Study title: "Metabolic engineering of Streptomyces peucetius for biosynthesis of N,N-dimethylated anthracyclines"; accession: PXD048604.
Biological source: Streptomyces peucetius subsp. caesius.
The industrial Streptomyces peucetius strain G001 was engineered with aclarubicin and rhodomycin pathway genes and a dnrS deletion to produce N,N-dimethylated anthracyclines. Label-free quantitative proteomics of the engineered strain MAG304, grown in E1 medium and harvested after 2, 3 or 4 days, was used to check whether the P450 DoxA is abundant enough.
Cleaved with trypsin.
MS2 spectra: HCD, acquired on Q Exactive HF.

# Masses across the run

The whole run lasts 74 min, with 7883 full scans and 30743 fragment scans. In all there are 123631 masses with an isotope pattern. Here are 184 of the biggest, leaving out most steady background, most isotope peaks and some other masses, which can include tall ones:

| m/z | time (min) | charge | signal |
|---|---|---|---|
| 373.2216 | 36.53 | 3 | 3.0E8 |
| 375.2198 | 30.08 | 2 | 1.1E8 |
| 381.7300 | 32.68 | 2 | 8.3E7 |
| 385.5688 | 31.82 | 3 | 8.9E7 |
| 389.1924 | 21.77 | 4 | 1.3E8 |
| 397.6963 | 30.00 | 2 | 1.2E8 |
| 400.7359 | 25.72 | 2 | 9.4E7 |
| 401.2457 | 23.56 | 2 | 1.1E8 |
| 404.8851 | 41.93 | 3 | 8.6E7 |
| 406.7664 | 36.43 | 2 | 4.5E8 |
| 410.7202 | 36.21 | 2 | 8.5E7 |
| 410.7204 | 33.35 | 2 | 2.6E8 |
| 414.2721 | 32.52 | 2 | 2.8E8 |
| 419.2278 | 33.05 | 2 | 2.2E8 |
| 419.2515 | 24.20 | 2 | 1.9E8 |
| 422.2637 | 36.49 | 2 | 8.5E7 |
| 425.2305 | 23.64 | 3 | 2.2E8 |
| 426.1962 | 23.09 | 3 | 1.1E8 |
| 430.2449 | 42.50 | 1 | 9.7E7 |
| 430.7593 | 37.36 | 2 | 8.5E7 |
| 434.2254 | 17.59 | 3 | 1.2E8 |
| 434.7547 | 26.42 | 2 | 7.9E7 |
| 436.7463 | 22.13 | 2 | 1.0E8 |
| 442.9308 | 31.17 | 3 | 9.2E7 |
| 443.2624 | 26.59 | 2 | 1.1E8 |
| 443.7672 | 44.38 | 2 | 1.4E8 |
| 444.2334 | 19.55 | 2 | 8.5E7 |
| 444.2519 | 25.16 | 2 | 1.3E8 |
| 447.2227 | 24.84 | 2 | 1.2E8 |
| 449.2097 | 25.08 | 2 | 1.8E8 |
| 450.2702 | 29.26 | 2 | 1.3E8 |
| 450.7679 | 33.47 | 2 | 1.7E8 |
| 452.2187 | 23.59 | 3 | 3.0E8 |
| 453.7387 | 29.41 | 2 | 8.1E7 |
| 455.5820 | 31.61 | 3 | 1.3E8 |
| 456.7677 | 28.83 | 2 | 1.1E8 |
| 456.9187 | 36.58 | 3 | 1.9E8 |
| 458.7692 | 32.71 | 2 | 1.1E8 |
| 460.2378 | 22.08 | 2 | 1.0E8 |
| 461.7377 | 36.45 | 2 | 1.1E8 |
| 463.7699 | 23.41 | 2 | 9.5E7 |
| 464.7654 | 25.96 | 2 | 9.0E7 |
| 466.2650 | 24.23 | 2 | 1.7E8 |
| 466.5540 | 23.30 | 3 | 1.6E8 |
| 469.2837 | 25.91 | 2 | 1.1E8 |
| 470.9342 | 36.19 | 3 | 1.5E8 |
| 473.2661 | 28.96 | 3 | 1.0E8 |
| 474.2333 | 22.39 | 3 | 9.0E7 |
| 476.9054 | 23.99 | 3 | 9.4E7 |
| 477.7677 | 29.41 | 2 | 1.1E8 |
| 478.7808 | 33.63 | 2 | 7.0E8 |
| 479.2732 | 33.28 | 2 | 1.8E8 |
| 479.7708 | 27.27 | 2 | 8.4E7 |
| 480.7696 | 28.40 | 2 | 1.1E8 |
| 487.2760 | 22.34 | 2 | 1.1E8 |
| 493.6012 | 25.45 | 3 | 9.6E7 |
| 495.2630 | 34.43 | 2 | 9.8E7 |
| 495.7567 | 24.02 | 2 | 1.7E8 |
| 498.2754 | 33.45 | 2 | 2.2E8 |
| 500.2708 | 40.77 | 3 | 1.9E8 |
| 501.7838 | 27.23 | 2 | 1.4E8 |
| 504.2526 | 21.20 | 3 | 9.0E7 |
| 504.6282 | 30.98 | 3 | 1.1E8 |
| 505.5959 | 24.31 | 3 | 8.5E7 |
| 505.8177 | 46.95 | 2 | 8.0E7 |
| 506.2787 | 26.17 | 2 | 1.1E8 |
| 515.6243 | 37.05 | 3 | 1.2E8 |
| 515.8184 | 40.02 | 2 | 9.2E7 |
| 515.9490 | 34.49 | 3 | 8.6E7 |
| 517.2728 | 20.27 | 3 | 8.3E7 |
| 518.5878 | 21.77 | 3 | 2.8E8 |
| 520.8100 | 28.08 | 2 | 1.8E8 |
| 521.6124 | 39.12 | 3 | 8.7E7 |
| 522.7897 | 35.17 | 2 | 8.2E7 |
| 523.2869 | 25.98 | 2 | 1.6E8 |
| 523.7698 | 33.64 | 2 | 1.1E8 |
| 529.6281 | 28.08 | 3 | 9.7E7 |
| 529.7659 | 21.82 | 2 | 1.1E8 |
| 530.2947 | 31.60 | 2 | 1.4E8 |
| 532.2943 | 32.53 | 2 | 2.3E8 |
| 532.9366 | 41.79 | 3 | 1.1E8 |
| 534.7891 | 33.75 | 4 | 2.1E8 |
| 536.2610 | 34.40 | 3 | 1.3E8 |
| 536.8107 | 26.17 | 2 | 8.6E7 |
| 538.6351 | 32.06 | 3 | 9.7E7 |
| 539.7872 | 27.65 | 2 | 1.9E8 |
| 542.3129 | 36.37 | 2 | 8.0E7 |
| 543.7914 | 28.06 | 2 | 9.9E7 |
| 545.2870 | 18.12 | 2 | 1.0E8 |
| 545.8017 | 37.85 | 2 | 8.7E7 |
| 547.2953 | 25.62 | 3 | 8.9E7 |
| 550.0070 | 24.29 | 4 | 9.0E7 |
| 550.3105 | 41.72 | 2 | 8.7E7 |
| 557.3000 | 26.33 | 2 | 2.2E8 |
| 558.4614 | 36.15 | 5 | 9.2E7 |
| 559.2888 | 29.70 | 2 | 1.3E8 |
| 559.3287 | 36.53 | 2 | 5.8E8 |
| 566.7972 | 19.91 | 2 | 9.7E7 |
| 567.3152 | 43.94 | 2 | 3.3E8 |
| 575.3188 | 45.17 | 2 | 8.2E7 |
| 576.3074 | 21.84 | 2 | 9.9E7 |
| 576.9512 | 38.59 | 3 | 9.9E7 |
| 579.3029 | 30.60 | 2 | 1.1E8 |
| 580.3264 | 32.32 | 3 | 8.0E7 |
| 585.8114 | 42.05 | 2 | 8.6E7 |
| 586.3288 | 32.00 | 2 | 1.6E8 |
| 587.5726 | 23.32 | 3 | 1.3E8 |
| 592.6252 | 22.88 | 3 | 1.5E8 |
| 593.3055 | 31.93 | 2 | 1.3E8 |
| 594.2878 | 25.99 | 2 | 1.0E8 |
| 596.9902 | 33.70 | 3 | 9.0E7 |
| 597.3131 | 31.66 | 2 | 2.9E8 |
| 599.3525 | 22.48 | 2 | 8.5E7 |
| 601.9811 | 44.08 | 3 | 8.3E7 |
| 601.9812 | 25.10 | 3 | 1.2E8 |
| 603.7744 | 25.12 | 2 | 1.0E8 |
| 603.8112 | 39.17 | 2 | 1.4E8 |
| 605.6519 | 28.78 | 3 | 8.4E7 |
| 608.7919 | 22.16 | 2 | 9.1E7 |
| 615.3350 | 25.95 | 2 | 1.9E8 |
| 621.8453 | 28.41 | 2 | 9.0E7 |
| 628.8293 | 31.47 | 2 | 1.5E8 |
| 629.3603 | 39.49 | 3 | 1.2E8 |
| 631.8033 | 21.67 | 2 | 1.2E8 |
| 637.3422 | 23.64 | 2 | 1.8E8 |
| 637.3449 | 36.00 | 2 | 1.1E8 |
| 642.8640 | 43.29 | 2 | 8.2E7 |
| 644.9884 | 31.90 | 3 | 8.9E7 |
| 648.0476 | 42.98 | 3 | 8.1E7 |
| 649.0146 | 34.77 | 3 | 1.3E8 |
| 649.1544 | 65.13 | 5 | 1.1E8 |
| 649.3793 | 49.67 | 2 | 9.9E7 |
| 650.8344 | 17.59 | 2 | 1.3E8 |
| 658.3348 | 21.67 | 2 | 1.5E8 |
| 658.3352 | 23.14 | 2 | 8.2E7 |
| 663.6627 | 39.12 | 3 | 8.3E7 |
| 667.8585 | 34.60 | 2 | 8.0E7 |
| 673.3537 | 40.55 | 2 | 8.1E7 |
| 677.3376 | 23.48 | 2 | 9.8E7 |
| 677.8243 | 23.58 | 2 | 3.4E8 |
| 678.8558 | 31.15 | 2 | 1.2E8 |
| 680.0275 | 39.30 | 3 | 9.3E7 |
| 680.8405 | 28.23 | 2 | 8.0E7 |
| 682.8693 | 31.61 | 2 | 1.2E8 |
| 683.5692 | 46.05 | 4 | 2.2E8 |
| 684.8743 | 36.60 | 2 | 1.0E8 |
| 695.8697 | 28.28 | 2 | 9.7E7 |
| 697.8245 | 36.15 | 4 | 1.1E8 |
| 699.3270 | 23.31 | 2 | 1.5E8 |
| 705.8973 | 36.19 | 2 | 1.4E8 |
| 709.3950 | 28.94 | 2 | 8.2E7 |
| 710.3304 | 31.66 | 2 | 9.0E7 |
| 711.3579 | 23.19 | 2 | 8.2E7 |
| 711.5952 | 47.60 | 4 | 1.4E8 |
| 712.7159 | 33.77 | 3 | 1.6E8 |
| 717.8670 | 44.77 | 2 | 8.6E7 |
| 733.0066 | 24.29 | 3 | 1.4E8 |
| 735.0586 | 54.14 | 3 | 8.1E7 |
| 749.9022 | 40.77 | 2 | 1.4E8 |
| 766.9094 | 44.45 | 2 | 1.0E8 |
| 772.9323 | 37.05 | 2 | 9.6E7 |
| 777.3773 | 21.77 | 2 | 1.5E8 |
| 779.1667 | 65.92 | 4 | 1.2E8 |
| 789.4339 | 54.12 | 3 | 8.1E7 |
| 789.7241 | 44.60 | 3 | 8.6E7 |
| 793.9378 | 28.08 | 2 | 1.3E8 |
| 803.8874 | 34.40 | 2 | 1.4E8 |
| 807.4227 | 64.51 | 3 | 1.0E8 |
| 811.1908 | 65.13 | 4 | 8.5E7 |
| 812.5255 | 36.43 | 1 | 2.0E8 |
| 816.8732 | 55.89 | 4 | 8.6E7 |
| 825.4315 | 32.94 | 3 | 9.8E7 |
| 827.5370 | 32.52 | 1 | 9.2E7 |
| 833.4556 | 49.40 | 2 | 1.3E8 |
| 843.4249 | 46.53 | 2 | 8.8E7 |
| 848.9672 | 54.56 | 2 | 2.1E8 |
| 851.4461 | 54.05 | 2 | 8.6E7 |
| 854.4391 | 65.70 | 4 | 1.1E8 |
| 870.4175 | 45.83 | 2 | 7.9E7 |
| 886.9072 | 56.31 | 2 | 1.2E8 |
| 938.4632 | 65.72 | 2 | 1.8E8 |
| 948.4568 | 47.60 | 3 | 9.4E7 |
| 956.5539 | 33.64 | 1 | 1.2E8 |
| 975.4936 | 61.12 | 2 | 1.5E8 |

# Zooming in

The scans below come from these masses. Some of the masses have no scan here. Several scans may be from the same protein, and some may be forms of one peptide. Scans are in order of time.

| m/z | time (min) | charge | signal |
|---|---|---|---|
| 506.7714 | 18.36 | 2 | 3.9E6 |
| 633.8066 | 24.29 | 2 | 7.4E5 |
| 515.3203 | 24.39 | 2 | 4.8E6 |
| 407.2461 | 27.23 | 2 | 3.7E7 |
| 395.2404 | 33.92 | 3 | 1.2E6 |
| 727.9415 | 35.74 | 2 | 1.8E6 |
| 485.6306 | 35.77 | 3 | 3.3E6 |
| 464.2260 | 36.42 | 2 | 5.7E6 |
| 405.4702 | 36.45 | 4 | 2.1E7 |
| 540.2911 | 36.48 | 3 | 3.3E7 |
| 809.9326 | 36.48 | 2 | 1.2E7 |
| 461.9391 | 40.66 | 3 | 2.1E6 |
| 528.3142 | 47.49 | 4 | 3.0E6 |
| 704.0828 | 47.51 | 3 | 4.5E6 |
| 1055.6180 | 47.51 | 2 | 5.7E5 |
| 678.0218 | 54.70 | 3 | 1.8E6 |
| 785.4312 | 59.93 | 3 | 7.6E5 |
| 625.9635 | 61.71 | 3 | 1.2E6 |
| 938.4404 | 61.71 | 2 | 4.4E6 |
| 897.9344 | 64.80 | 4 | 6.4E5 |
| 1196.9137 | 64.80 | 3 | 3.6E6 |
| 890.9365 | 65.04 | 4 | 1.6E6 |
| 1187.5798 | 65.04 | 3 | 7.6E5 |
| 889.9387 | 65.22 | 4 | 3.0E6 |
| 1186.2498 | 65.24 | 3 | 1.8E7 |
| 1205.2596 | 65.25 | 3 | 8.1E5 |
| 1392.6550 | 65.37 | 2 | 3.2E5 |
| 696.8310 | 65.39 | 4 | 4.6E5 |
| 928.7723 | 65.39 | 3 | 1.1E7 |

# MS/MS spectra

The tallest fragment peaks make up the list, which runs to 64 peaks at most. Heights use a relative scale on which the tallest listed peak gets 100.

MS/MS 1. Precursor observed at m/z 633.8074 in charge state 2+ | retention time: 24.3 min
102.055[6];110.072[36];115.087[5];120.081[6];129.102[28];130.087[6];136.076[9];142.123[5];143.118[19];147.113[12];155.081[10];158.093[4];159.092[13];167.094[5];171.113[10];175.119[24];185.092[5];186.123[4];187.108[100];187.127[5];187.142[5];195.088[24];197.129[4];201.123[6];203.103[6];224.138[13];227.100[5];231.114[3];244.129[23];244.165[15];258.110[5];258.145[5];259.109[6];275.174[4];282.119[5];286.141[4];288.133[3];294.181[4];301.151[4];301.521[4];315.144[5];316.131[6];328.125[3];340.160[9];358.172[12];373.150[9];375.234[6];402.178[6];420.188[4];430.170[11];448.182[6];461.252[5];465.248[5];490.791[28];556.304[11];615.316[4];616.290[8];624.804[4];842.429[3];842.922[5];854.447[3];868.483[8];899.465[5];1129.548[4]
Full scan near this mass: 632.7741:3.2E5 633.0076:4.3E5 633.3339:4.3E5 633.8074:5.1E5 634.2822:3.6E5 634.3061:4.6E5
Putative peptide: HGSMGFGKGNFK (99%)
From: 4-hydroxyphenylpyruvate dioxygenase (hppD, A0ABY6I8Q6)
Ion assignments: y1+ = 147.113; y2+ = 294.181; y4+ = 465.248; y8+ = 854.447; y11+ = 1129.548; b2+ = 195.088; b3+ = 282.119; y1-H2O+ = 129.102; y1-NH3+ = 130.087; a2+ = 167.094; precursor-H2O++ = 624.804; imm. H = 110.072; imm. F = 120.081

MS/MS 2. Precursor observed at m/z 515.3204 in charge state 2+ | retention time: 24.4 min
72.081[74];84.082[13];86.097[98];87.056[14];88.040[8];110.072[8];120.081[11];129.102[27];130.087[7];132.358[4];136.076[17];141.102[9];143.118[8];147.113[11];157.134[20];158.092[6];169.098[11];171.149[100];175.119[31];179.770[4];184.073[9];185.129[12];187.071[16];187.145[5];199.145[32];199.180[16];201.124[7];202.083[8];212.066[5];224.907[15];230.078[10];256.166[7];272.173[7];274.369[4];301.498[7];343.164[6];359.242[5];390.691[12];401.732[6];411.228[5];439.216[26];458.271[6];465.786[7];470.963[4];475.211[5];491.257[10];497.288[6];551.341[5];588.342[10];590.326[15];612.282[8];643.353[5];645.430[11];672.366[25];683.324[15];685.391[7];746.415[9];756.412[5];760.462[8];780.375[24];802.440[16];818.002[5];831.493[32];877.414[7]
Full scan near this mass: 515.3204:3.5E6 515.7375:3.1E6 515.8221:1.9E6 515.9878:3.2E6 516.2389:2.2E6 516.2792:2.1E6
Putative peptide: VVADGTLKVK (80%)
From: 4-hydroxyphenylpyruvate dioxygenase (hppD, A0ABY6I8Q6), if the peptide is right
Ion assignments: y1+ = 147.113; y6+ = 645.430; y7+ = 760.462; y8+ = 831.493; y9++ = 465.786; b2+ = 199.145; y1-H2O+ = 129.102; y1-NH3+ = 130.087; a2+ = 171.149; internal VADG = 343.164; imm. V = 72.081; imm. K-NH3 = 84.082; imm. L/I = 86.097; imm. D = 88.040

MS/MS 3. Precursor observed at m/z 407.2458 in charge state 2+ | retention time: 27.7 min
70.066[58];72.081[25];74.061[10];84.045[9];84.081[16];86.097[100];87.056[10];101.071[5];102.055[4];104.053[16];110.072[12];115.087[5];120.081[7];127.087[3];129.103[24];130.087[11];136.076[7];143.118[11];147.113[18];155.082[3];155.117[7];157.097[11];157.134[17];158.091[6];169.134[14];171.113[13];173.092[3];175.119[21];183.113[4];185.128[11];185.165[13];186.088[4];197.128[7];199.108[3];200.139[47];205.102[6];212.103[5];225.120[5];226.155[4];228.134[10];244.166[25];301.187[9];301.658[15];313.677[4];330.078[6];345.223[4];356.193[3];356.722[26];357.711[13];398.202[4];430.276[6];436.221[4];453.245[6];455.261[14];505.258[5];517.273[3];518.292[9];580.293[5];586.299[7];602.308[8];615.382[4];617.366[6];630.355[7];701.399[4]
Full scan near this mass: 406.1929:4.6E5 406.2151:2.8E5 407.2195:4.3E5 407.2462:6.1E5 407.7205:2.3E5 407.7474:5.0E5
Putative peptide: VPVETLR (95%)
From: 4-hydroxyphenylpyruvate dioxygenase (hppD, A0ABY6I8Q6)
Ion assignments: y1+ = 175.119; y4+ = 518.292; y5+ = 617.366; y6++ = 357.711; b2+ = 197.128; y1-NH3+ = 158.091; a2+ = 169.134; imm. P = 70.066; imm. V = 72.081; imm. T = 74.061; imm. E-H2O = 84.045; imm. L/I = 86.097; imm. E = 102.055

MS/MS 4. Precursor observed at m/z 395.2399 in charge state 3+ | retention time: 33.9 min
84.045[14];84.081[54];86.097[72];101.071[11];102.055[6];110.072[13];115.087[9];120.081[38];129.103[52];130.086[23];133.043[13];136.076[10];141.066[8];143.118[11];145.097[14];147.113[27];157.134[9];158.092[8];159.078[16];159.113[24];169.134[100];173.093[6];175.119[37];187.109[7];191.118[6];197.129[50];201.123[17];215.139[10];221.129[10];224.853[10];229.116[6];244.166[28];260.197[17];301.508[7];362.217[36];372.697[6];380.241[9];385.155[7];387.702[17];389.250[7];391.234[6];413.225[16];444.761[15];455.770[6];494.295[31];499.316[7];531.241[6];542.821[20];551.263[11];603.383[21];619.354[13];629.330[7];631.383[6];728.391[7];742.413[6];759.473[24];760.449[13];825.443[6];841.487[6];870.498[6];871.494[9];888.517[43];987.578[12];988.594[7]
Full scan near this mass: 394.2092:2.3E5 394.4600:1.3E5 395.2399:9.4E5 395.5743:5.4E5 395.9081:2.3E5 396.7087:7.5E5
Compared with scan 3, the neutral mass is about 370.22 Da heavier. The peaks in common include scan 3's b2+. Shifted by that mass, divided by the ion's charge: that scan's y4+ to 888.517 (y7+ here), y5+ to 987.578 (y8+ here), y6++ to 542.821 (y9++ here).
Putative peptide: VPVETLRELK (99%)
From: 4-hydroxyphenylpyruvate dioxygenase (hppD, A0ABY6I8Q6)
Ion assignments: y1+ = 147.113; y2+ = 260.197; y6+ = 759.473; y6++ = 380.241; y7+ = 888.517; y7++ = 444.761; y8+ = 987.578; y8++ = 494.295; y9++ = 542.821; y9+++ = 362.217; b2+ = 197.129; y1-H2O+ = 129.103; y1-NH3+ = 130.086; y7-H2O+ = 870.498; y7-NH3+ = 871.494; a2+ = 169.134; internal VE-CO = 201.123; internal TL = 215.139; internal VE = 229.116; imm. E-H2O = 84.045; imm. K-NH3 = 84.081; imm. L/I = 86.097; imm. E = 102.055

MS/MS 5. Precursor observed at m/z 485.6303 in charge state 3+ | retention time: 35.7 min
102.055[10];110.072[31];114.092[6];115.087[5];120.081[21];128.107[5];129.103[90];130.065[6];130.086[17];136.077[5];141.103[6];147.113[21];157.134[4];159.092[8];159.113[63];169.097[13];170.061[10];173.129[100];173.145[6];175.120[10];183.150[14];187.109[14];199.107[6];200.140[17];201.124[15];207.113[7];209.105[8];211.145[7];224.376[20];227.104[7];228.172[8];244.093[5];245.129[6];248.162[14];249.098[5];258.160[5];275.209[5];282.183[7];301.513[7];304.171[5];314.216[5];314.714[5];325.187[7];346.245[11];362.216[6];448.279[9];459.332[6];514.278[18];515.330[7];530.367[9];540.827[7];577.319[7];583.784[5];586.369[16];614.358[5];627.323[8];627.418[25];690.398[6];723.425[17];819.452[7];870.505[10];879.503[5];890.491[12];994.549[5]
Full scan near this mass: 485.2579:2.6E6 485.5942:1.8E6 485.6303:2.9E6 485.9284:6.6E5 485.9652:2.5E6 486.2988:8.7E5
Putative peptide: VKFPINEPAIAKK (50%); alternatively VKFPINEPALAKK (50%)
From: 4-hydroxyphenylpyruvate dioxygenase (hppD, A0ABY6I8Q6)
Ion assignments (first sequence): y1+ = 147.113; y2+ = 275.209; y3+ = 346.245; y4+ = 459.332; y5+ = 530.367; y6+ = 627.418; y6++ = 314.216; y8+ = 870.505; y10++ = 540.827; y11++ = 614.358; b2+ = 228.172; y1-H2O+ = 129.103; y1-NH3+ = 130.086; b2-NH3+ = 211.145; imm. E = 102.055; imm. F = 120.081
Likely co-fragmented peptide: SVSSVDGVHALVGAR, charge 3, m/z 485.26; its peaks: y1+ = 175.120; b2+ = 187.109; y5+ = 515.330; y6+ = 586.369; y7+ = 723.425; y10+ = 994.549

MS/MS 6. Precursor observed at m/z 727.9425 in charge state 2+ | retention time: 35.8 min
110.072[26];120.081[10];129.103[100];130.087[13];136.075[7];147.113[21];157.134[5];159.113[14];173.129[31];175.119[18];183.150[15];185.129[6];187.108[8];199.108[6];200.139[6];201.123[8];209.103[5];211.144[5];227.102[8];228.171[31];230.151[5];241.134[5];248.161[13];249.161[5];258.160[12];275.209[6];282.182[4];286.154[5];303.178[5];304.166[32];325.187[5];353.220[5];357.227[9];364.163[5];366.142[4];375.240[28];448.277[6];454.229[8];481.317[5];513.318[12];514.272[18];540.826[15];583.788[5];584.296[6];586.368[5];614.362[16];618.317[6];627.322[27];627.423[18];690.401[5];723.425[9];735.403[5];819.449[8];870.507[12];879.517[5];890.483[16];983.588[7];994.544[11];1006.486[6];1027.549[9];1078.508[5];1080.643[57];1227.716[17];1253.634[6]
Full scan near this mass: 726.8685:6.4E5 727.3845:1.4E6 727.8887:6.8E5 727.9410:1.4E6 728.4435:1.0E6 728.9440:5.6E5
Putative peptide: VKFPINEPAIAKK (50%); alternatively VKFPINEPALAKK (50%)
From: 4-hydroxyphenylpyruvate dioxygenase (hppD, A0ABY6I8Q6)
Ion assignments (first sequence): y1+ = 147.113; y2+ = 275.209; y6+ = 627.423; y8+ = 870.507; y9+ = 983.588; y10+ = 1080.643; y10++ = 540.826; y11+ = 1227.716; y11++ = 614.362; b2+ = 228.171; b3+ = 375.240; y1-H2O+ = 129.103; y1-NH3+ = 130.087; b2-NH3+ = 211.144; b3-H2O+ = 357.227; internal PAI = 282.182; internal PIN = 325.187; internal PAIA = 353.220; internal PINE = 454.229; internal PAIAK = 481.317; imm. F = 120.081
Likely co-fragmented peptide: SLPEHAEIESLTK, charge 2, m/z 727.39; its peaks: b2+ = 201.123; y2+ = 248.161; y4+ = 448.277; y6+ = 690.401; y7+ = 819.449; y8+ = 890.483; b9+ = 1006.486; y9+ = 1027.549; y11+ = 1253.634

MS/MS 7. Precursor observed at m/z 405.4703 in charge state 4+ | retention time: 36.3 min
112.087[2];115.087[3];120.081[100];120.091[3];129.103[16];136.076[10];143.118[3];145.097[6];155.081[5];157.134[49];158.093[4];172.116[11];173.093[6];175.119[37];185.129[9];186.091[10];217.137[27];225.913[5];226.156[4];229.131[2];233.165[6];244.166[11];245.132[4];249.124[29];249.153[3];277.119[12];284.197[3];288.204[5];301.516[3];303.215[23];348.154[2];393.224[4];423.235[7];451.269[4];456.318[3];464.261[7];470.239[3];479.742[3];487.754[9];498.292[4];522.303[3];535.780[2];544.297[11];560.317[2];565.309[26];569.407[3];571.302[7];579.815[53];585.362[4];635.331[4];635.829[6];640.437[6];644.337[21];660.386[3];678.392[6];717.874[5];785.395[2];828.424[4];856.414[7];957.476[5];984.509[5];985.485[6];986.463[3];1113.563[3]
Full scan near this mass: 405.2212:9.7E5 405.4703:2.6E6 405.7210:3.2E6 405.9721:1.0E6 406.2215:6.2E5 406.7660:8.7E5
Putative peptide: ALFEAIEREQEKR (99%)
From: 4-hydroxyphenylpyruvate dioxygenase (hppD, A0ABY6I8Q6)
Ion assignments: y1+ = 175.119; y2+ = 303.215; y4+ = 560.317; y6++ = 423.235; y7++ = 487.754; y8++ = 544.297; y9++ = 579.815; y10++ = 644.337; y11++ = 717.874; b2+ = 185.129; y1-NH3+ = 158.093; y7-NH3+ = 957.476; y8-NH3++ = 535.780; y9-NH3++ = 571.302; y10-H2O++ = 635.331; y10-NH3++ = 635.829; a2+ = 157.134; internal FE-CO = 249.124; internal FE = 277.119; internal FEA = 348.154; imm. R-NH3 = 112.087; imm. F = 120.081
Likely co-fragmented peptide: MLTAFAR, charge 2, m/z 405.22; its peaks: b2+ = 245.132; y3+ = 393.224; y4+ = 464.261; y5+ = 565.309; y6+ = 678.392

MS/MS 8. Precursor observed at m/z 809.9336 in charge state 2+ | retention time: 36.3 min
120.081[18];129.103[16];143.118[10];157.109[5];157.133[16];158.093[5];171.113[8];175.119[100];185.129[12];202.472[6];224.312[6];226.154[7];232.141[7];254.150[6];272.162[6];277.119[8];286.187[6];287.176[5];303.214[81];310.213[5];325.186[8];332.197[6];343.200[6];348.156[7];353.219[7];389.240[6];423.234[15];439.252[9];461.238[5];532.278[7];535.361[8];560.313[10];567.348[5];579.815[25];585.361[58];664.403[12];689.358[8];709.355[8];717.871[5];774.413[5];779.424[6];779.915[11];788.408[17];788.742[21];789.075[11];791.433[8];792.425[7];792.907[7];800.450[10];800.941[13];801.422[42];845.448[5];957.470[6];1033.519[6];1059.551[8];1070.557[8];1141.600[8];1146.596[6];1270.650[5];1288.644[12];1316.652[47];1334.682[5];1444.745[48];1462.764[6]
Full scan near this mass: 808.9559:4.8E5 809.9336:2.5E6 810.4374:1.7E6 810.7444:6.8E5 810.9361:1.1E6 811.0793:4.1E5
The same neutral mass as scan 7, at another charge and at about the same time. The peaks in common include scan 7's b2+, y1+, y2+, y4+, y6++, y9++ and y11++.
Putative peptide: ALFEAIEREQEKR (99%)
From: 4-hydroxyphenylpyruvate dioxygenase (hppD, A0ABY6I8Q6)
Ion assignments: y1+ = 175.119; y2+ = 303.214; y4+ = 560.313; y5+ = 689.358; y6++ = 423.234; y9++ = 579.815; y11++ = 717.871; b2+ = 185.129; b3+ = 332.197; b4+ = 461.238; b5+ = 532.278; b9+ = 1059.551; b11+ = 1316.652; b12+ = 1444.745; y1-H2O+ = 157.109; y1-NH3+ = 158.093; y2-NH3+ = 286.187; y7-NH3+ = 957.470; y8-NH3+ = 1070.557; y9-NH3+ = 1141.600; y10-NH3+ = 1270.650; y11-NH3++ = 709.355; a2+ = 157.133; precursor-NH3++ = 801.422; internal FE = 277.119; internal FEA = 348.156; imm. F = 120.081

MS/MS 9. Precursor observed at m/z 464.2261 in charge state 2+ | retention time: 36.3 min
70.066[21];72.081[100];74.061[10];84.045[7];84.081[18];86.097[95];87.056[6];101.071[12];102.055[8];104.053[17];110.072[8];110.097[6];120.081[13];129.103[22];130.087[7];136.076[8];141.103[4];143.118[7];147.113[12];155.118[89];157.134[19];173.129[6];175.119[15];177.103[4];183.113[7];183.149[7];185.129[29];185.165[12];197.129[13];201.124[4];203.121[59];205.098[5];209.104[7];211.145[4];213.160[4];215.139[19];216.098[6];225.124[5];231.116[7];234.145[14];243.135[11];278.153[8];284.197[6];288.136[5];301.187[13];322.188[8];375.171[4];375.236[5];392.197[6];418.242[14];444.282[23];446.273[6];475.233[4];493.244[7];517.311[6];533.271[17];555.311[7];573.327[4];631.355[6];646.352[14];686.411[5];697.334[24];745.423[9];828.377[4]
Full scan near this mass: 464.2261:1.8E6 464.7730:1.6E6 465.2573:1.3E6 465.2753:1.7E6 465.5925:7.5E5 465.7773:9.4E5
Putative peptide: VMGFTNMK (99%)
From: 4-hydroxyphenylpyruvate dioxygenase (hppD, A0ABY6I8Q6)
Ion assignments: y1+ = 147.113; y2+ = 278.153; y3+ = 392.197; y4+ = 493.244; y6+ = 697.334; y7+ = 828.377; b2+ = 231.116; b3+ = 288.136; y1-H2O+ = 129.103; y1-NH3+ = 130.087; y3-NH3+ = 375.171; y4-H2O+ = 475.233; a2+ = 203.121; imm. V = 72.081; imm. T = 74.061; imm. K-NH3 = 84.081; imm. N = 87.056; imm. M = 104.053; imm. F = 120.081

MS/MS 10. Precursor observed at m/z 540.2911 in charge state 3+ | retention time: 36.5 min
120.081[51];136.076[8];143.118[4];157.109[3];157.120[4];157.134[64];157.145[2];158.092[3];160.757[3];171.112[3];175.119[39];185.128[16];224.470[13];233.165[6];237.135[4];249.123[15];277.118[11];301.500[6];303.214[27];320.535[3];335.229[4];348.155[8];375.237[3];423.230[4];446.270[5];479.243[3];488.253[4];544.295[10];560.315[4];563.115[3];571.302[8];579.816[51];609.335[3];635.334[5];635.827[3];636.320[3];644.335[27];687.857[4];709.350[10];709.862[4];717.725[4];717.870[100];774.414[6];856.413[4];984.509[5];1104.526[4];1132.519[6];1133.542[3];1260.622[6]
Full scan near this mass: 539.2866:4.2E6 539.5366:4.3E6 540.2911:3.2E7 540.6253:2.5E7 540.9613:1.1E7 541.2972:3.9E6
The same neutral mass as scan 7, in a different charge state and at about the same time. Recurring here: that scan's y1+, y2+, y4+, y6++, y8++, y9++, y10++ and y11++.
Putative peptide: ALFEAIEREQEKR (99%)
From: 4-hydroxyphenylpyruvate dioxygenase (hppD, A0ABY6I8Q6)
Ion assignments: y1+ = 175.119; y2+ = 303.214; y4+ = 560.315; y6++ = 423.230; y8++ = 544.295; y9++ = 579.816; y10++ = 644.335; y11++ = 717.870; b2+ = 185.128; y1-H2O+ = 157.109; y1-NH3+ = 158.092; y7-NH3++ = 479.243; y9-NH3++ = 571.302; y10-H2O++ = 635.334; y10-NH3++ = 635.827; y11-NH3++ = 709.350; a2+ = 157.134; internal FE-CO = 249.123; internal FE = 277.118; internal FEA = 348.155; imm. F = 120.081

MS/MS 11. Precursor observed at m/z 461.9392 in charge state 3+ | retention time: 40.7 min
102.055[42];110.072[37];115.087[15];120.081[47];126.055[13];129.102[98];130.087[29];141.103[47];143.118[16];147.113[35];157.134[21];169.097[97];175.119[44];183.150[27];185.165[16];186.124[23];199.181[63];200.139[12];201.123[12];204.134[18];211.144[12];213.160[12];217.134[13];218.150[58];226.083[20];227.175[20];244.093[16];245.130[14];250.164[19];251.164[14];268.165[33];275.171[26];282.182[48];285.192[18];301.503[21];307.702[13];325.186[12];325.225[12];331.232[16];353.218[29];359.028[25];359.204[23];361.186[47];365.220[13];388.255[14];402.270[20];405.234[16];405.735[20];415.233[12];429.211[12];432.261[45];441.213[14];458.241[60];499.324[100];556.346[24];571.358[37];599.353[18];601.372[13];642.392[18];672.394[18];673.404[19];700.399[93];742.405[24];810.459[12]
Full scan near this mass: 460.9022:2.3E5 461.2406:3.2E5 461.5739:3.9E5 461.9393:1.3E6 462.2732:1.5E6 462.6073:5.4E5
Putative peptide: (+57.02)-VKFPINEPAIAK (40%); alternatively (+57.02)-VKFPINEPALAK (15%); alternatively VK(+57.02)FPINEPAIAK (15%)
From: 4-hydroxyphenylpyruvate dioxygenase (hppD, A0ABY6I8Q6), if the peptide is right
Ion assignments (first sequence): y1+ = 147.113; y2+ = 218.150; y3+ = 331.232; y4+ = 402.270; y5+ = 499.324; y5++ = 250.164; y7+ = 742.405; b2+ = 285.192; b3+ = 432.261; b5+ = 642.392; y1-NH3+ = 130.087; y2-H2O+ = 200.139; y2-NH3+ = 201.123; b2-NH3+ = 268.165; b3-NH3+ = 415.233; a1+ = 129.102; internal PAI = 282.182; internal PIN = 325.186; internal PAIA = 353.218; imm. E = 102.055; imm. F = 120.081

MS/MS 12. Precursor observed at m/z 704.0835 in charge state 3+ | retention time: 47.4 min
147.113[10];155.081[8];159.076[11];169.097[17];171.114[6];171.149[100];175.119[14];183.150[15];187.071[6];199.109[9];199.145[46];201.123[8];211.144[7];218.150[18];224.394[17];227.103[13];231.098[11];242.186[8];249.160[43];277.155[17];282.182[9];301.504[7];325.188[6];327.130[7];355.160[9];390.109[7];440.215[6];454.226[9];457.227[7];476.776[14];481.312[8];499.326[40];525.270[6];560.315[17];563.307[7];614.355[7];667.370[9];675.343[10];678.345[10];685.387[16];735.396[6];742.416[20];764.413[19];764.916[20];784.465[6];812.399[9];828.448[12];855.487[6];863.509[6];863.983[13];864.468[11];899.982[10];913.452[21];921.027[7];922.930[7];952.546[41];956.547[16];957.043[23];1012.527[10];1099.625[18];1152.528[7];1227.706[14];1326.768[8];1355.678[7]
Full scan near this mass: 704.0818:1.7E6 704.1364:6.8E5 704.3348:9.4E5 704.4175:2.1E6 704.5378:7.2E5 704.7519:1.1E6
Putative peptide: VVADGTLKVKFPINEPAIAK (50%); alternatively VVADGTLKVKFPINEPALAK (50%)
From: 4-hydroxyphenylpyruvate dioxygenase (hppD, A0ABY6I8Q6)
Ion assignments (first sequence): y1+ = 147.113; y2+ = 218.150; y5+ = 499.326; y7+ = 742.416; y8+ = 855.487; y9+ = 952.546; y9++ = 476.776; y10+ = 1099.625; y11+ = 1227.706; y11++ = 614.355; y12+ = 1326.768; y16++ = 863.509; y17++ = 921.027; y18++ = 956.547; b2+ = 199.145; b8+ = 784.465; y2-NH3+ = 201.123; b6-H2O+ = 525.270; a2+ = 171.149; a3+ = 242.186; internal GT = 159.076; internal PA = 169.097; internal VA = 171.114; internal PI-CO = 183.150; internal AD = 187.071; internal EP-CO = 199.109; internal PI = 211.144; internal EP = 227.103; internal PAI = 282.182; internal PIN = 325.188; internal PINE = 454.226; y18++ M+1 = 957.043

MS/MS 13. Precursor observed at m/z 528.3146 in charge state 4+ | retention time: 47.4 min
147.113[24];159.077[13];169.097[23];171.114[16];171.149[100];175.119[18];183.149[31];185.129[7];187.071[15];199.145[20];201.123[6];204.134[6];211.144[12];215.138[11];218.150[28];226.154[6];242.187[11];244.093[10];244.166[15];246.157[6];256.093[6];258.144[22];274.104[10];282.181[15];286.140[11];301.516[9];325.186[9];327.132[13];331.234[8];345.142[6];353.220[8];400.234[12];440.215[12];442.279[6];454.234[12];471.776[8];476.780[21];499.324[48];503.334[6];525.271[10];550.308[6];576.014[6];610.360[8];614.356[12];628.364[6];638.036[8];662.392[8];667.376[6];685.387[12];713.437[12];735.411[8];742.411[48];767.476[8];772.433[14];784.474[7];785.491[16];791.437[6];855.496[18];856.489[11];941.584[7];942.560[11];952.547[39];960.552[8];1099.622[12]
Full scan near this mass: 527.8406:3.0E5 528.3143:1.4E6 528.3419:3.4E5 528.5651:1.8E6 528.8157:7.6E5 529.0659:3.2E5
Putative peptide: VVADGTLKVKFPINEPAIAK (50%); alternatively VVADGTLKVKFPINEPALAK (50%)
From: 4-hydroxyphenylpyruvate dioxygenase (hppD, A0ABY6I8Q6)
Ion assignments (first sequence): y1+ = 147.113; y2+ = 218.150; y3+ = 331.234; y5+ = 499.324; y6+ = 628.364; y7+ = 742.411; y8+ = 855.496; y9+ = 952.547; y9++ = 476.780; y10+ = 1099.622; y10++ = 550.308; y11++ = 614.356; y16+++ = 576.014; y18+++ = 638.036; b2+ = 199.145; y2-NH3+ = 201.123; y6-H2O+ = 610.360; b6-H2O+ = 525.271; a2+ = 171.149; a3+ = 242.187; internal GT = 159.077; internal PA = 169.097; internal VA = 171.114; internal PI-CO = 183.149; internal AI = 185.129; internal AD = 187.071; internal PI = 211.144; internal TL = 215.138; internal NE = 244.093; internal DGT-H2O = 256.093; internal DGT = 274.104; internal PAI = 282.181; internal VAD = 286.140; internal PIN = 325.186; internal ADGT = 345.142; internal PAIA = 353.220; internal KVKF = 503.334

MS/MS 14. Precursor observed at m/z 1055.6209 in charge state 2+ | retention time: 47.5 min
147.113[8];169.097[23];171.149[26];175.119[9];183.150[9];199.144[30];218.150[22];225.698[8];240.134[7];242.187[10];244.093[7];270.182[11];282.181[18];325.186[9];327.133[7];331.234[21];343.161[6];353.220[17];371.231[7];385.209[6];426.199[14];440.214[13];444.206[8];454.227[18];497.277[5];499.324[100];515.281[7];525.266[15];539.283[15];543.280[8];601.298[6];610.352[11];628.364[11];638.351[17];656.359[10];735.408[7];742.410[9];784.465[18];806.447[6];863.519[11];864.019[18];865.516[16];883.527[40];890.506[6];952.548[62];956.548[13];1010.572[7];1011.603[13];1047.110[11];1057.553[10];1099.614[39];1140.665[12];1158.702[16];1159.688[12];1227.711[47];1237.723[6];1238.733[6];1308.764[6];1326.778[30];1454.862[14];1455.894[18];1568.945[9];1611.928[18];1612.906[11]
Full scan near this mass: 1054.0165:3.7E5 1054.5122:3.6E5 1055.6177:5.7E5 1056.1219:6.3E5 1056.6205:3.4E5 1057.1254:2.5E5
Putative peptide: VVADGTLKVKFPINEPAIAK (50%); alternatively VVADGTLKVKFPINEPALAK (50%)
From: 4-hydroxyphenylpyruvate dioxygenase (hppD, A0ABY6I8Q6)
Ion assignments (first sequence): y1+ = 147.113; y2+ = 218.150; y3+ = 331.234; y5+ = 499.324; y6+ = 628.364; y7+ = 742.410; y9+ = 952.548; y10+ = 1099.614; y11+ = 1227.711; y12+ = 1326.778; y13+ = 1454.862; y16++ = 863.519; y18++ = 956.548; b2+ = 199.144; b3+ = 270.182; b4+ = 385.209; b6+ = 543.280; b7+ = 656.359; b9+ = 883.527; b17++ = 890.506; y6-H2O+ = 610.352; y12-H2O+ = 1308.764; b6-H2O+ = 525.266; b7-H2O+ = 638.351; b9-H2O+ = 865.516; b12-H2O+ = 1237.723; a2+ = 171.149; a3+ = 242.187; a6+ = 515.281; precursor-NH3++ = 1047.110; internal PA = 169.097; internal NE = 244.093; internal PAI = 282.181; internal PIN = 325.186; internal VADG = 343.161; internal PAIA = 353.220; internal PINE = 454.227; y16++ M+1 = 864.019; b12-H2O+ M+1 = 1238.733

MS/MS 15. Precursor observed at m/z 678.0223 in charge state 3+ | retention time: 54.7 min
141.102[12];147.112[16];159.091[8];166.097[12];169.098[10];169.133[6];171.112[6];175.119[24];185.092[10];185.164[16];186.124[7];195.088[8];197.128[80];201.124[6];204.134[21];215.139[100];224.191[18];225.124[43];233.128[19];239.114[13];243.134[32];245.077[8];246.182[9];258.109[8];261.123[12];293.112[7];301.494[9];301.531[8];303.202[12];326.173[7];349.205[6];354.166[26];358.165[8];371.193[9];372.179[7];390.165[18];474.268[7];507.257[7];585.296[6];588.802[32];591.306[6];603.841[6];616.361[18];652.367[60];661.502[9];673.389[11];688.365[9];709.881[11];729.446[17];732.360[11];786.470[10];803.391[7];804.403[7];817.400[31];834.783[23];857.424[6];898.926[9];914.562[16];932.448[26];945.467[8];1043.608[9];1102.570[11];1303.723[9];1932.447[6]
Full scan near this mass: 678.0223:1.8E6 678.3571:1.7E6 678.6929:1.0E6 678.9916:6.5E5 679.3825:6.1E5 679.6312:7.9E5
Putative peptide: RGEELFAEVALPETVTDR (90%)
Ion assignments: y1+ = 175.119; y5+ = 591.306; y7+ = 817.400; b5+ = 585.296; b6+ = 732.360; b7+ = 803.391; b8+ = 932.448; b10+ = 1102.570; b9-H2O++ = 507.257

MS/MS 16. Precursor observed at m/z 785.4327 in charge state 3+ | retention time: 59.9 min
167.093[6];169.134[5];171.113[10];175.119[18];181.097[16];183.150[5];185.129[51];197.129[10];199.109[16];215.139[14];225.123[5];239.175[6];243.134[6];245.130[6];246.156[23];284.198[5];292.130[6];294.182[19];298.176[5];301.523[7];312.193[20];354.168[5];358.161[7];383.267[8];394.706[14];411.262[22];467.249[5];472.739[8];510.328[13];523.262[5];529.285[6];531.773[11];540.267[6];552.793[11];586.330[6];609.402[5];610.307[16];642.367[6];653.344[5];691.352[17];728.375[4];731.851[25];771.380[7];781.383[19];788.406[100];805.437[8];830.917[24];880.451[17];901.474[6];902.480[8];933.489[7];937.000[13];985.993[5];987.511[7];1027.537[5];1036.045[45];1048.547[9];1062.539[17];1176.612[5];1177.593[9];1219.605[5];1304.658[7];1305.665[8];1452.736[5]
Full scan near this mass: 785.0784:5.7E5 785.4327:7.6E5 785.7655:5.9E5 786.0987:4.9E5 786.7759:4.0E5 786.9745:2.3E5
Putative peptide: IAVPTLVVVGADDEFTPVREAR (99%)
Ion assignments: y1+ = 175.119; y2+ = 246.156; y9++ = 552.793; y10+ = 1219.605; y10++ = 610.307; y13++ = 731.851; y14++ = 781.383; y15++ = 830.917; y16++ = 880.451; y17++ = 937.000; y18++ = 987.511; y19++ = 1036.045; b2+ = 185.129; b3+ = 284.198; y19-NH3++ = 1027.537; internal PTL-H2O = 294.182; internal VPT = 298.176; internal PTL = 312.193; internal VPTL = 411.262; internal PTLVV = 510.328; internal PTLVVV = 609.402

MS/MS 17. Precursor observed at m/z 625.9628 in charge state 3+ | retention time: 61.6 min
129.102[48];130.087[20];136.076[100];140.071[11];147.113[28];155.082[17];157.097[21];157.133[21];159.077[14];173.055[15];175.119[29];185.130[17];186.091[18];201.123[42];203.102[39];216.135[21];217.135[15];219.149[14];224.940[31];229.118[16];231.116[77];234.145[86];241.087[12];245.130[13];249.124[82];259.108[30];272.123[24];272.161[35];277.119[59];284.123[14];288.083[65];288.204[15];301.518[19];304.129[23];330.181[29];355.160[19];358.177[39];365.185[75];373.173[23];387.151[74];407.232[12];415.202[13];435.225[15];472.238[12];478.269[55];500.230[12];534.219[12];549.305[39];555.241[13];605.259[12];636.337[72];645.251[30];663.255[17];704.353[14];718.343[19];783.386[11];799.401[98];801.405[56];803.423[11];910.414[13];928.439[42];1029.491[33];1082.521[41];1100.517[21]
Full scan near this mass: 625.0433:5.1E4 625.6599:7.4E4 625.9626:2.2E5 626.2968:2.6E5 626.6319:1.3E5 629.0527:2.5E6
Putative peptide: EFVGDDIATEYSALMSK (99%)
From: 4-hydroxyphenylpyruvate dioxygenase (hppD, A0ABY6I8Q6)
Ion assignments: y1+ = 147.113; y2+ = 234.145; y3+ = 365.185; y4+ = 478.269; y5+ = 549.305; y6+ = 636.337; y7+ = 799.401; y8+ = 928.439; y9+ = 1029.491; y10+ = 1100.517; b2+ = 277.119; b6+ = 663.255; y1-H2O+ = 129.102; y1-NH3+ = 130.087; y2-H2O+ = 216.135; y10-H2O+ = 1082.521; b2-H2O+ = 259.108; b3-H2O+ = 358.177; b4-H2O+ = 415.202; b6-H2O+ = 645.251; a2+ = 249.124; internal VG = 157.097; internal IA-CO = 157.133; internal SA = 159.077; internal GD = 173.055; internal IA = 185.130; internal DI-CO = 201.123; internal LM-CO = 217.135; internal DI = 229.118; internal LM = 245.130; internal VGD = 272.123; internal SAL = 272.161; internal GDD = 288.083; internal VGDD = 387.151; internal YSAL = 435.225; imm. Y = 136.076

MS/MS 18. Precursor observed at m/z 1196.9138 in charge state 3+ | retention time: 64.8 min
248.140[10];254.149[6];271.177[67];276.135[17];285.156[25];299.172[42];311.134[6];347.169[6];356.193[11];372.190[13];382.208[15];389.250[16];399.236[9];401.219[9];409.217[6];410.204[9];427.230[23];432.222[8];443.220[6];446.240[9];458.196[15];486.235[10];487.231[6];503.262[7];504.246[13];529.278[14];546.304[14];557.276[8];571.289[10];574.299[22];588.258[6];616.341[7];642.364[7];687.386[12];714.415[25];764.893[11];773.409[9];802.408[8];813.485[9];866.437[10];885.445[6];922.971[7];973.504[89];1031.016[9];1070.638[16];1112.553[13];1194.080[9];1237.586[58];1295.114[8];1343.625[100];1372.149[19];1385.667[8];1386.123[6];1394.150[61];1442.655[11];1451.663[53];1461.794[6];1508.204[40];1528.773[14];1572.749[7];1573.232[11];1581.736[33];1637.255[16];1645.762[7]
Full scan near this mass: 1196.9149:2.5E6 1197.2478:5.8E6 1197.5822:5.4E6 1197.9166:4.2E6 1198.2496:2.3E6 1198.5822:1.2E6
Putative peptide: AAGVQFLDTPDSYYDTLGEW(+31.99)AGETRVPVETLR (80%)
From: 4-hydroxyphenylpyruvate dioxygenase (hppD, A0ABY6I8Q6), if the peptide is right
Ion assignments: y3+ = 389.250; y6+ = 714.415; y7+ = 813.485; y9+ = 1070.638; y13++ = 773.409; y15++ = 866.437; y16++ = 922.971; y17++ = 973.504; y18++ = 1031.016; y19++ = 1112.553; y20++ = 1194.080; y21++ = 1237.586; y22++ = 1295.114; y23++ = 1343.625; y24++ = 1394.150; y25++ = 1451.663; y26++ = 1508.204; y27++ = 1581.736; y28++ = 1645.762; b4+ = 299.172; b5+ = 427.230; b6+ = 574.299; b7+ = 687.386; b8+ = 802.408; y2-NH3+ = 271.177; y13-NH3+ = 1528.773; y13-NH3++ = 764.893; y24-NH3++ = 1385.667; y25-H2O++ = 1442.655; y27-H2O++ = 1572.749; y27-NH3++ = 1573.232; y28-NH3++ = 1637.255; b5-H2O+ = 409.217; b5-NH3+ = 410.204; b6-NH3+ = 557.276; b9-H2O+ = 885.445; a5+ = 399.236; a6+ = 546.304; internal QF-CO = 248.140; internal QF = 276.135; internal GVQ = 285.156; internal AGVQ = 356.193; internal GVQF = 432.222; internal QFLD = 504.246

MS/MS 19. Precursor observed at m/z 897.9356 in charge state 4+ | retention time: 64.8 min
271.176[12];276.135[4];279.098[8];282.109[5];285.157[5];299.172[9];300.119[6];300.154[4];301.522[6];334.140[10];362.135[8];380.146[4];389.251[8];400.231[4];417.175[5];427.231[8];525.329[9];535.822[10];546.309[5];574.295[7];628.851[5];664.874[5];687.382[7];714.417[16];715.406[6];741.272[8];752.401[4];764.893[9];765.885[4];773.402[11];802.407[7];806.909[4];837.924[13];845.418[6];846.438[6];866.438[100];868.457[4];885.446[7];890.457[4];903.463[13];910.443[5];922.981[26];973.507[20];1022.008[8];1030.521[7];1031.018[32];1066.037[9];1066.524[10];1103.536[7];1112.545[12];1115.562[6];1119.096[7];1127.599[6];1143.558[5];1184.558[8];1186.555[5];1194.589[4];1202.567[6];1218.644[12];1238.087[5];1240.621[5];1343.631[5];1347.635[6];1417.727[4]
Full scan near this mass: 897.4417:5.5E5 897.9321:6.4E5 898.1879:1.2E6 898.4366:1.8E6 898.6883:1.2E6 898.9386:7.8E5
Putative peptide: AAGVQFLDTPDSYYDTLGEW(+31.99)AGETRVPVETLR (85%)
From: 4-hydroxyphenylpyruvate dioxygenase (hppD, A0ABY6I8Q6)
Ion assignments: y3+ = 389.251; y6+ = 714.417; y9++ = 535.822; y11++ = 628.851; y13++ = 773.402; y14++ = 837.924; y15++ = 866.438; y16++ = 922.981; y17++ = 973.507; y18++ = 1031.018; y19++ = 1112.545; y23++ = 1343.631; b4+ = 299.172; b5+ = 427.231; b6+ = 574.295; b7+ = 687.382; b8+ = 802.407; b9+ = 903.463; b12+ = 1202.567; y2-NH3+ = 271.176; y13-NH3++ = 764.893; y18-H2O++ = 1022.008; y19-H2O++ = 1103.536; b9-H2O+ = 885.446; b12-H2O+ = 1184.558; b13-H2O+ = 1347.635; internal QF = 276.135; internal YD = 279.098; internal PDS-H2O = 282.109; internal GVQ = 285.157; internal PDS = 300.119; internal LGE = 300.154; internal YDT-H2O = 362.135; internal YDT = 380.146; internal PDSYYD = 741.272

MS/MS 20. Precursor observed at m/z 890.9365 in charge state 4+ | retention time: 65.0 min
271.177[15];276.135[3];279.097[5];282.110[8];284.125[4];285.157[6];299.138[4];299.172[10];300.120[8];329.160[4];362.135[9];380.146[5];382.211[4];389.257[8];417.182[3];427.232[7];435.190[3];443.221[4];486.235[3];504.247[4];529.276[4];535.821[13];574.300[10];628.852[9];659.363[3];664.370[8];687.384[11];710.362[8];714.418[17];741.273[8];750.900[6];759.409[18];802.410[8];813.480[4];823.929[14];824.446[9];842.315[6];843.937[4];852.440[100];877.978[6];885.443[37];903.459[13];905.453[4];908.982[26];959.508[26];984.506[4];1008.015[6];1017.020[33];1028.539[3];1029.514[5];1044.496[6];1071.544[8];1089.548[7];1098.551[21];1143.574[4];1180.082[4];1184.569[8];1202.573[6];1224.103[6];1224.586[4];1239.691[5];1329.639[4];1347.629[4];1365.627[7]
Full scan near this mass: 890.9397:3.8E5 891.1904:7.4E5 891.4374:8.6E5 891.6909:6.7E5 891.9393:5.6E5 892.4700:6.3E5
Relative to scan 19, this peptide measures about 28.00 Da lighter. The peaks in common include that scan's b6+, b7+, b8+, b9+, b12+, y6+, y9++ and y11++. Moved by the same mass, divided by the ion's charge: that scan's y13++ to 759.409, y14++ to 823.929, y15++ to 852.440, y16++ to 908.982, y17++ to 959.508.
Putative peptide: AAGVQFLDTPDSYYDTLGEW(+3.99)AGETRVPVETLR (90%)
From: 4-hydroxyphenylpyruvate dioxygenase (hppD, A0ABY6I8Q6)
Ion assignments: y6+ = 714.418; y7+ = 813.480; y9++ = 535.821; y11++ = 628.852; y12++ = 664.370; y13++ = 759.409; y14++ = 823.929; y15++ = 852.440; y16++ = 908.982; y17++ = 959.508; y18++ = 1017.020; y19++ = 1098.551; y20++ = 1180.082; y23++ = 1329.639; b4+ = 299.172; b5+ = 427.232; b6+ = 574.300; b7+ = 687.384; b8+ = 802.410; b9+ = 903.459; b12+ = 1202.573; b13+ = 1365.627; y2-NH3+ = 271.177; y13-NH3++ = 750.900; y18-H2O++ = 1008.015; y19-H2O++ = 1089.548; b9-H2O+ = 885.443; b12-H2O+ = 1184.569; b13-H2O+ = 1347.629; internal QF = 276.135; internal YD = 279.097; internal PDS-H2O = 282.110; internal GVQ = 285.157; internal PDS = 300.120; internal YDT-H2O = 362.135; internal YDT = 380.146; internal QFLD = 504.247; internal PDSYYD = 741.273

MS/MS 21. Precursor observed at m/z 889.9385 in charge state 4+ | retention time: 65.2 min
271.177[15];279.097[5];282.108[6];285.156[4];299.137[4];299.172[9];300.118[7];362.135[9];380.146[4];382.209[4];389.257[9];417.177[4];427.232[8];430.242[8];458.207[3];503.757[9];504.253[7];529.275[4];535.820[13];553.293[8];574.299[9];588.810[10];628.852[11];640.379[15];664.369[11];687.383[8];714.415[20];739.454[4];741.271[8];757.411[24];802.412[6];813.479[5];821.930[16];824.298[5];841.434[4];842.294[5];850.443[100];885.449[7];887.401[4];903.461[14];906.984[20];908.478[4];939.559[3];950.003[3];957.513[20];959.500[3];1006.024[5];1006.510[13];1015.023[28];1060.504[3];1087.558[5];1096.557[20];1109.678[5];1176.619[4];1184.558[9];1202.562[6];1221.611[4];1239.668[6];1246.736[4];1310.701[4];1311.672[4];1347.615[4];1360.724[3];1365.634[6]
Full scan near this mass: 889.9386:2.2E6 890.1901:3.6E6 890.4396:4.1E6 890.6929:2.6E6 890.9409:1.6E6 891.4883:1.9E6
Compared with scan 20, this peptide measures about 3.99 Da lighter. Recurring here: that scan's b9+, b12+, b13+, y6+, y7+, y9++, y11++ and y12++. Moved by the same mass, divided by the ion's charge: scan 20's y13++ to 757.411, y14++ to 821.930, y15++ to 850.443, y16++ to 906.984, y17++ to 957.513.
Putative peptide: AAGVQFLDTPDSYYDTLGEWAGETRVPVETLR (99%)
From: 4-hydroxyphenylpyruvate dioxygenase (hppD, A0ABY6I8Q6)
Ion assignments: y6+ = 714.415; y7+ = 813.479; y9++ = 535.820; y11++ = 628.852; y12++ = 664.369; y13++ = 757.411; y14++ = 821.930; y15++ = 850.443; y16++ = 906.984; y17++ = 957.513; y18++ = 1015.023; y19++ = 1096.557; y21++ = 1221.611; b4+ = 299.172; b5+ = 427.232; b6+ = 574.299; b7+ = 687.383; b8+ = 802.412; b9+ = 903.461; b12+ = 1202.562; b13+ = 1365.634; y2-NH3+ = 271.177; y11-NH3+ = 1239.668; y12-NH3+ = 1310.701; y15-H2O++ = 841.434; y18-H2O++ = 1006.024; y18-NH3++ = 1006.510; y19-H2O++ = 1087.558; b12-H2O+ = 1184.558; b13-H2O+ = 1347.615; internal YD = 279.097; internal PDS-H2O = 282.108; internal GVQ = 285.156; internal PDS = 300.118; internal YDT-H2O = 362.135; internal YDT = 380.146; internal PDSYYD = 741.271

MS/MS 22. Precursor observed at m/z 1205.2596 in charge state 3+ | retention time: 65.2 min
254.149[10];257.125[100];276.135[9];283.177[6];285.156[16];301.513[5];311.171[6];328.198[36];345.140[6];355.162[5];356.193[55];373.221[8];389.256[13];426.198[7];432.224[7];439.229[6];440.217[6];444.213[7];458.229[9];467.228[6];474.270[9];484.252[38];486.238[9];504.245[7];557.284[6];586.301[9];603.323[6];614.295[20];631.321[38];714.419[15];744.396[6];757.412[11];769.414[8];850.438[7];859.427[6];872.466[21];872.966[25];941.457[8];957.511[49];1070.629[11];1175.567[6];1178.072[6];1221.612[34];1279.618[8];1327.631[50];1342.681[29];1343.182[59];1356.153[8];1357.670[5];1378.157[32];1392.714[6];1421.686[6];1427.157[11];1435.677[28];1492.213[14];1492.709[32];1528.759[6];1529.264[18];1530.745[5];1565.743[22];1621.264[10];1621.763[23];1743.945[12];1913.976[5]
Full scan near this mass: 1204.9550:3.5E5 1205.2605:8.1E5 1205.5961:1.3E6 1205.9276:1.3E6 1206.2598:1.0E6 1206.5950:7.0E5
Putative peptide: (+57.02)-AAGVQFLDTPDSYYDTLGEWAGETRVPVETLR (40%)
From: 4-hydroxyphenylpyruvate dioxygenase (hppD, A0ABY6I8Q6), if the peptide is right
Ion assignments: y3+ = 389.256; y6+ = 714.419; y9+ = 1070.629; y13++ = 757.412; y15++ = 850.438; y17+ = 1913.976; y17++ = 957.511; y20++ = 1178.072; y21++ = 1221.612; y23++ = 1327.631; y24++ = 1378.157; y25++ = 1435.677; y26++ = 1492.213; y27++ = 1565.743; b3+ = 257.125; b4+ = 356.193; b5+ = 484.252; b6+ = 631.321; b7+ = 744.396; b8+ = 859.427; y25-NH3++ = 1427.157; y28-NH3++ = 1621.264; b5-NH3+ = 467.228; b6-NH3+ = 614.295; a4+ = 328.198; a6+ = 603.323; internal QF = 276.135; internal GVQ = 285.156; internal GVQF = 432.224; internal QFLD = 504.245; y26++ M+1 = 1492.709; y28-NH3++ M+1 = 1621.763

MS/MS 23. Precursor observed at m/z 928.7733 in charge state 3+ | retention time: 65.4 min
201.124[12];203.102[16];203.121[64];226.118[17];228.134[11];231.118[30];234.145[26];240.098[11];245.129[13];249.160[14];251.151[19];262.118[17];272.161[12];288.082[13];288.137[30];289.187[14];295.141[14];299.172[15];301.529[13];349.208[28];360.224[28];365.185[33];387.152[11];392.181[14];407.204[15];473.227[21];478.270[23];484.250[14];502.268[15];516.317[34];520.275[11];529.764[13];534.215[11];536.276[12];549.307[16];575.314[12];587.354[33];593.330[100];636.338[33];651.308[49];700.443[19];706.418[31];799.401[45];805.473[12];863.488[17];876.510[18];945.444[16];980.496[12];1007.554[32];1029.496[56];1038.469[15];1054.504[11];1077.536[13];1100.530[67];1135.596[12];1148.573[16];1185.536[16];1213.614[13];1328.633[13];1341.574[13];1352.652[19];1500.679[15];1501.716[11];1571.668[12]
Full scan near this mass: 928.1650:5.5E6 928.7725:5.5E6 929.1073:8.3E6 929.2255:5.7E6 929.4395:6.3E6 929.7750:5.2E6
Compared with scan 17, the neutral mass is about 908.43 Da heavier. Recurring here: scan 17's y2+, y3+, y4+, y5+, y6+, y7+, y9+ and y10+. Shifted by that mass: scan 17's b2+ to 1185.536 (b10+ here), b6+ to 1571.668 (b14+ here).
Putative peptide: VMGFTNMKEFVGDDIATEYSALMSK (99%)
From: 4-hydroxyphenylpyruvate dioxygenase (hppD, A0ABY6I8Q6)
Ion assignments: y2+ = 234.145; y3+ = 365.185; y4+ = 478.270; y5+ = 549.307; y6+ = 636.338; y7+ = 799.401; y9+ = 1029.496; y10+ = 1100.530; y11+ = 1213.614; y12+ = 1328.633; y14+ = 1500.679; b2+ = 231.118; b3+ = 288.137; b9+ = 1038.469; b10+ = 1185.536; b14+ = 1571.668; a2+ = 203.121; internal SAL = 272.161; internal GDD = 288.082; internal VGDD = 387.152

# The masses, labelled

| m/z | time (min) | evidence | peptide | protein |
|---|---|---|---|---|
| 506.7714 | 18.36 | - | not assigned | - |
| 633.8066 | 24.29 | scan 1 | HGSMGFGKGNFK | hppD |
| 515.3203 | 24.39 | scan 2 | VVADGTLKVK (uncertain) | hppD, if the peptide is right |
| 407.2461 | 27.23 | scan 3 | VPVETLR | hppD |
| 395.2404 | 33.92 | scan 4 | VPVETLRELK | hppD |
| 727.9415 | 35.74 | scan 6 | VKFPINEPAIAKK (I or L uncertain) | hppD |
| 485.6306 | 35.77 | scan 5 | VKFPINEPAIAKK (I or L uncertain) | hppD |
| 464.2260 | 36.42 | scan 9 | VMGFTNMK | hppD |
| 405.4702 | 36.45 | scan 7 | ALFEAIEREQEKR | hppD |
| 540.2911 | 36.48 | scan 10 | ALFEAIEREQEKR | hppD |
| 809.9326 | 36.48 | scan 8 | ALFEAIEREQEKR | hppD |
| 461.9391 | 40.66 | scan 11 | (+57.02)-VKFPINEPAIAK (only a guess) | hppD, if the peptide is right |
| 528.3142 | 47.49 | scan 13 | VVADGTLKVKFPINEPAIAK (I or L uncertain) | hppD |
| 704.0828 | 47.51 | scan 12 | VVADGTLKVKFPINEPAIAK (I or L uncertain) | hppD |
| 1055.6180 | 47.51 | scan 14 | VVADGTLKVKFPINEPAIAK (I or L uncertain) | hppD |
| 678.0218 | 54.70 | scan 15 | RGEELFAEVALPETVTDR | - |
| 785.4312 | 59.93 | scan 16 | IAVPTLVVVGADDEFTPVREAR | - |
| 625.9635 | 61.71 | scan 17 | EFVGDDIATEYSALMSK | hppD |
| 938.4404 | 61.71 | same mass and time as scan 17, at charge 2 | EFVGDDIATEYSALMSK | hppD |
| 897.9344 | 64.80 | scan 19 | AAGVQFLDTPDSYYDTLGEW(+31.99)AGETRVPVETLR | hppD |
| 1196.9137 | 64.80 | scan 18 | AAGVQFLDTPDSYYDTLGEW(+31.99)AGETRVPVETLR (uncertain) | hppD, if the peptide is right |
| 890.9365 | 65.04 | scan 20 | AAGVQFLDTPDSYYDTLGEW(+3.99)AGETRVPVETLR | hppD |
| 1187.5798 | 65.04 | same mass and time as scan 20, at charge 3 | AAGVQFLDTPDSYYDTLGEW(+3.99)AGETRVPVETLR | hppD |
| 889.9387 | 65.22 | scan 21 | AAGVQFLDTPDSYYDTLGEWAGETRVPVETLR | hppD |
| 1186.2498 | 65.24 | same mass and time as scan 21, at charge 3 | AAGVQFLDTPDSYYDTLGEWAGETRVPVETLR | hppD |
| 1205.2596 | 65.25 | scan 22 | (+57.02)-AAGVQFLDTPDSYYDTLGEWAGETRVPVETLR (only a guess) | hppD, if the peptide is right |
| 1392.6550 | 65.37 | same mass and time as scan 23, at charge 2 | VMGFTNMKEFVGDDIATEYSALMSK | hppD |
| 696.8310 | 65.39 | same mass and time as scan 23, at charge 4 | VMGFTNMKEFVGDDIATEYSALMSK | hppD |
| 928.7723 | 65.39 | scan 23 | VMGFTNMKEFVGDDIATEYSALMSK | hppD |

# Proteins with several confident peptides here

- Scans 1, 3, 4, 5, 6, 7, 8, 9, 10, 12, 13, 14, 17, 19, 20, 21 and 23: 10 peptides of 4-hydroxyphenylpyruvate dioxygenase (hppD, A0ABY6I8Q6). These scans cover residues 207-252, 287-321 and 354-378 of its 381 residues. Scans 2, 11, 18 and 22 may belong here too.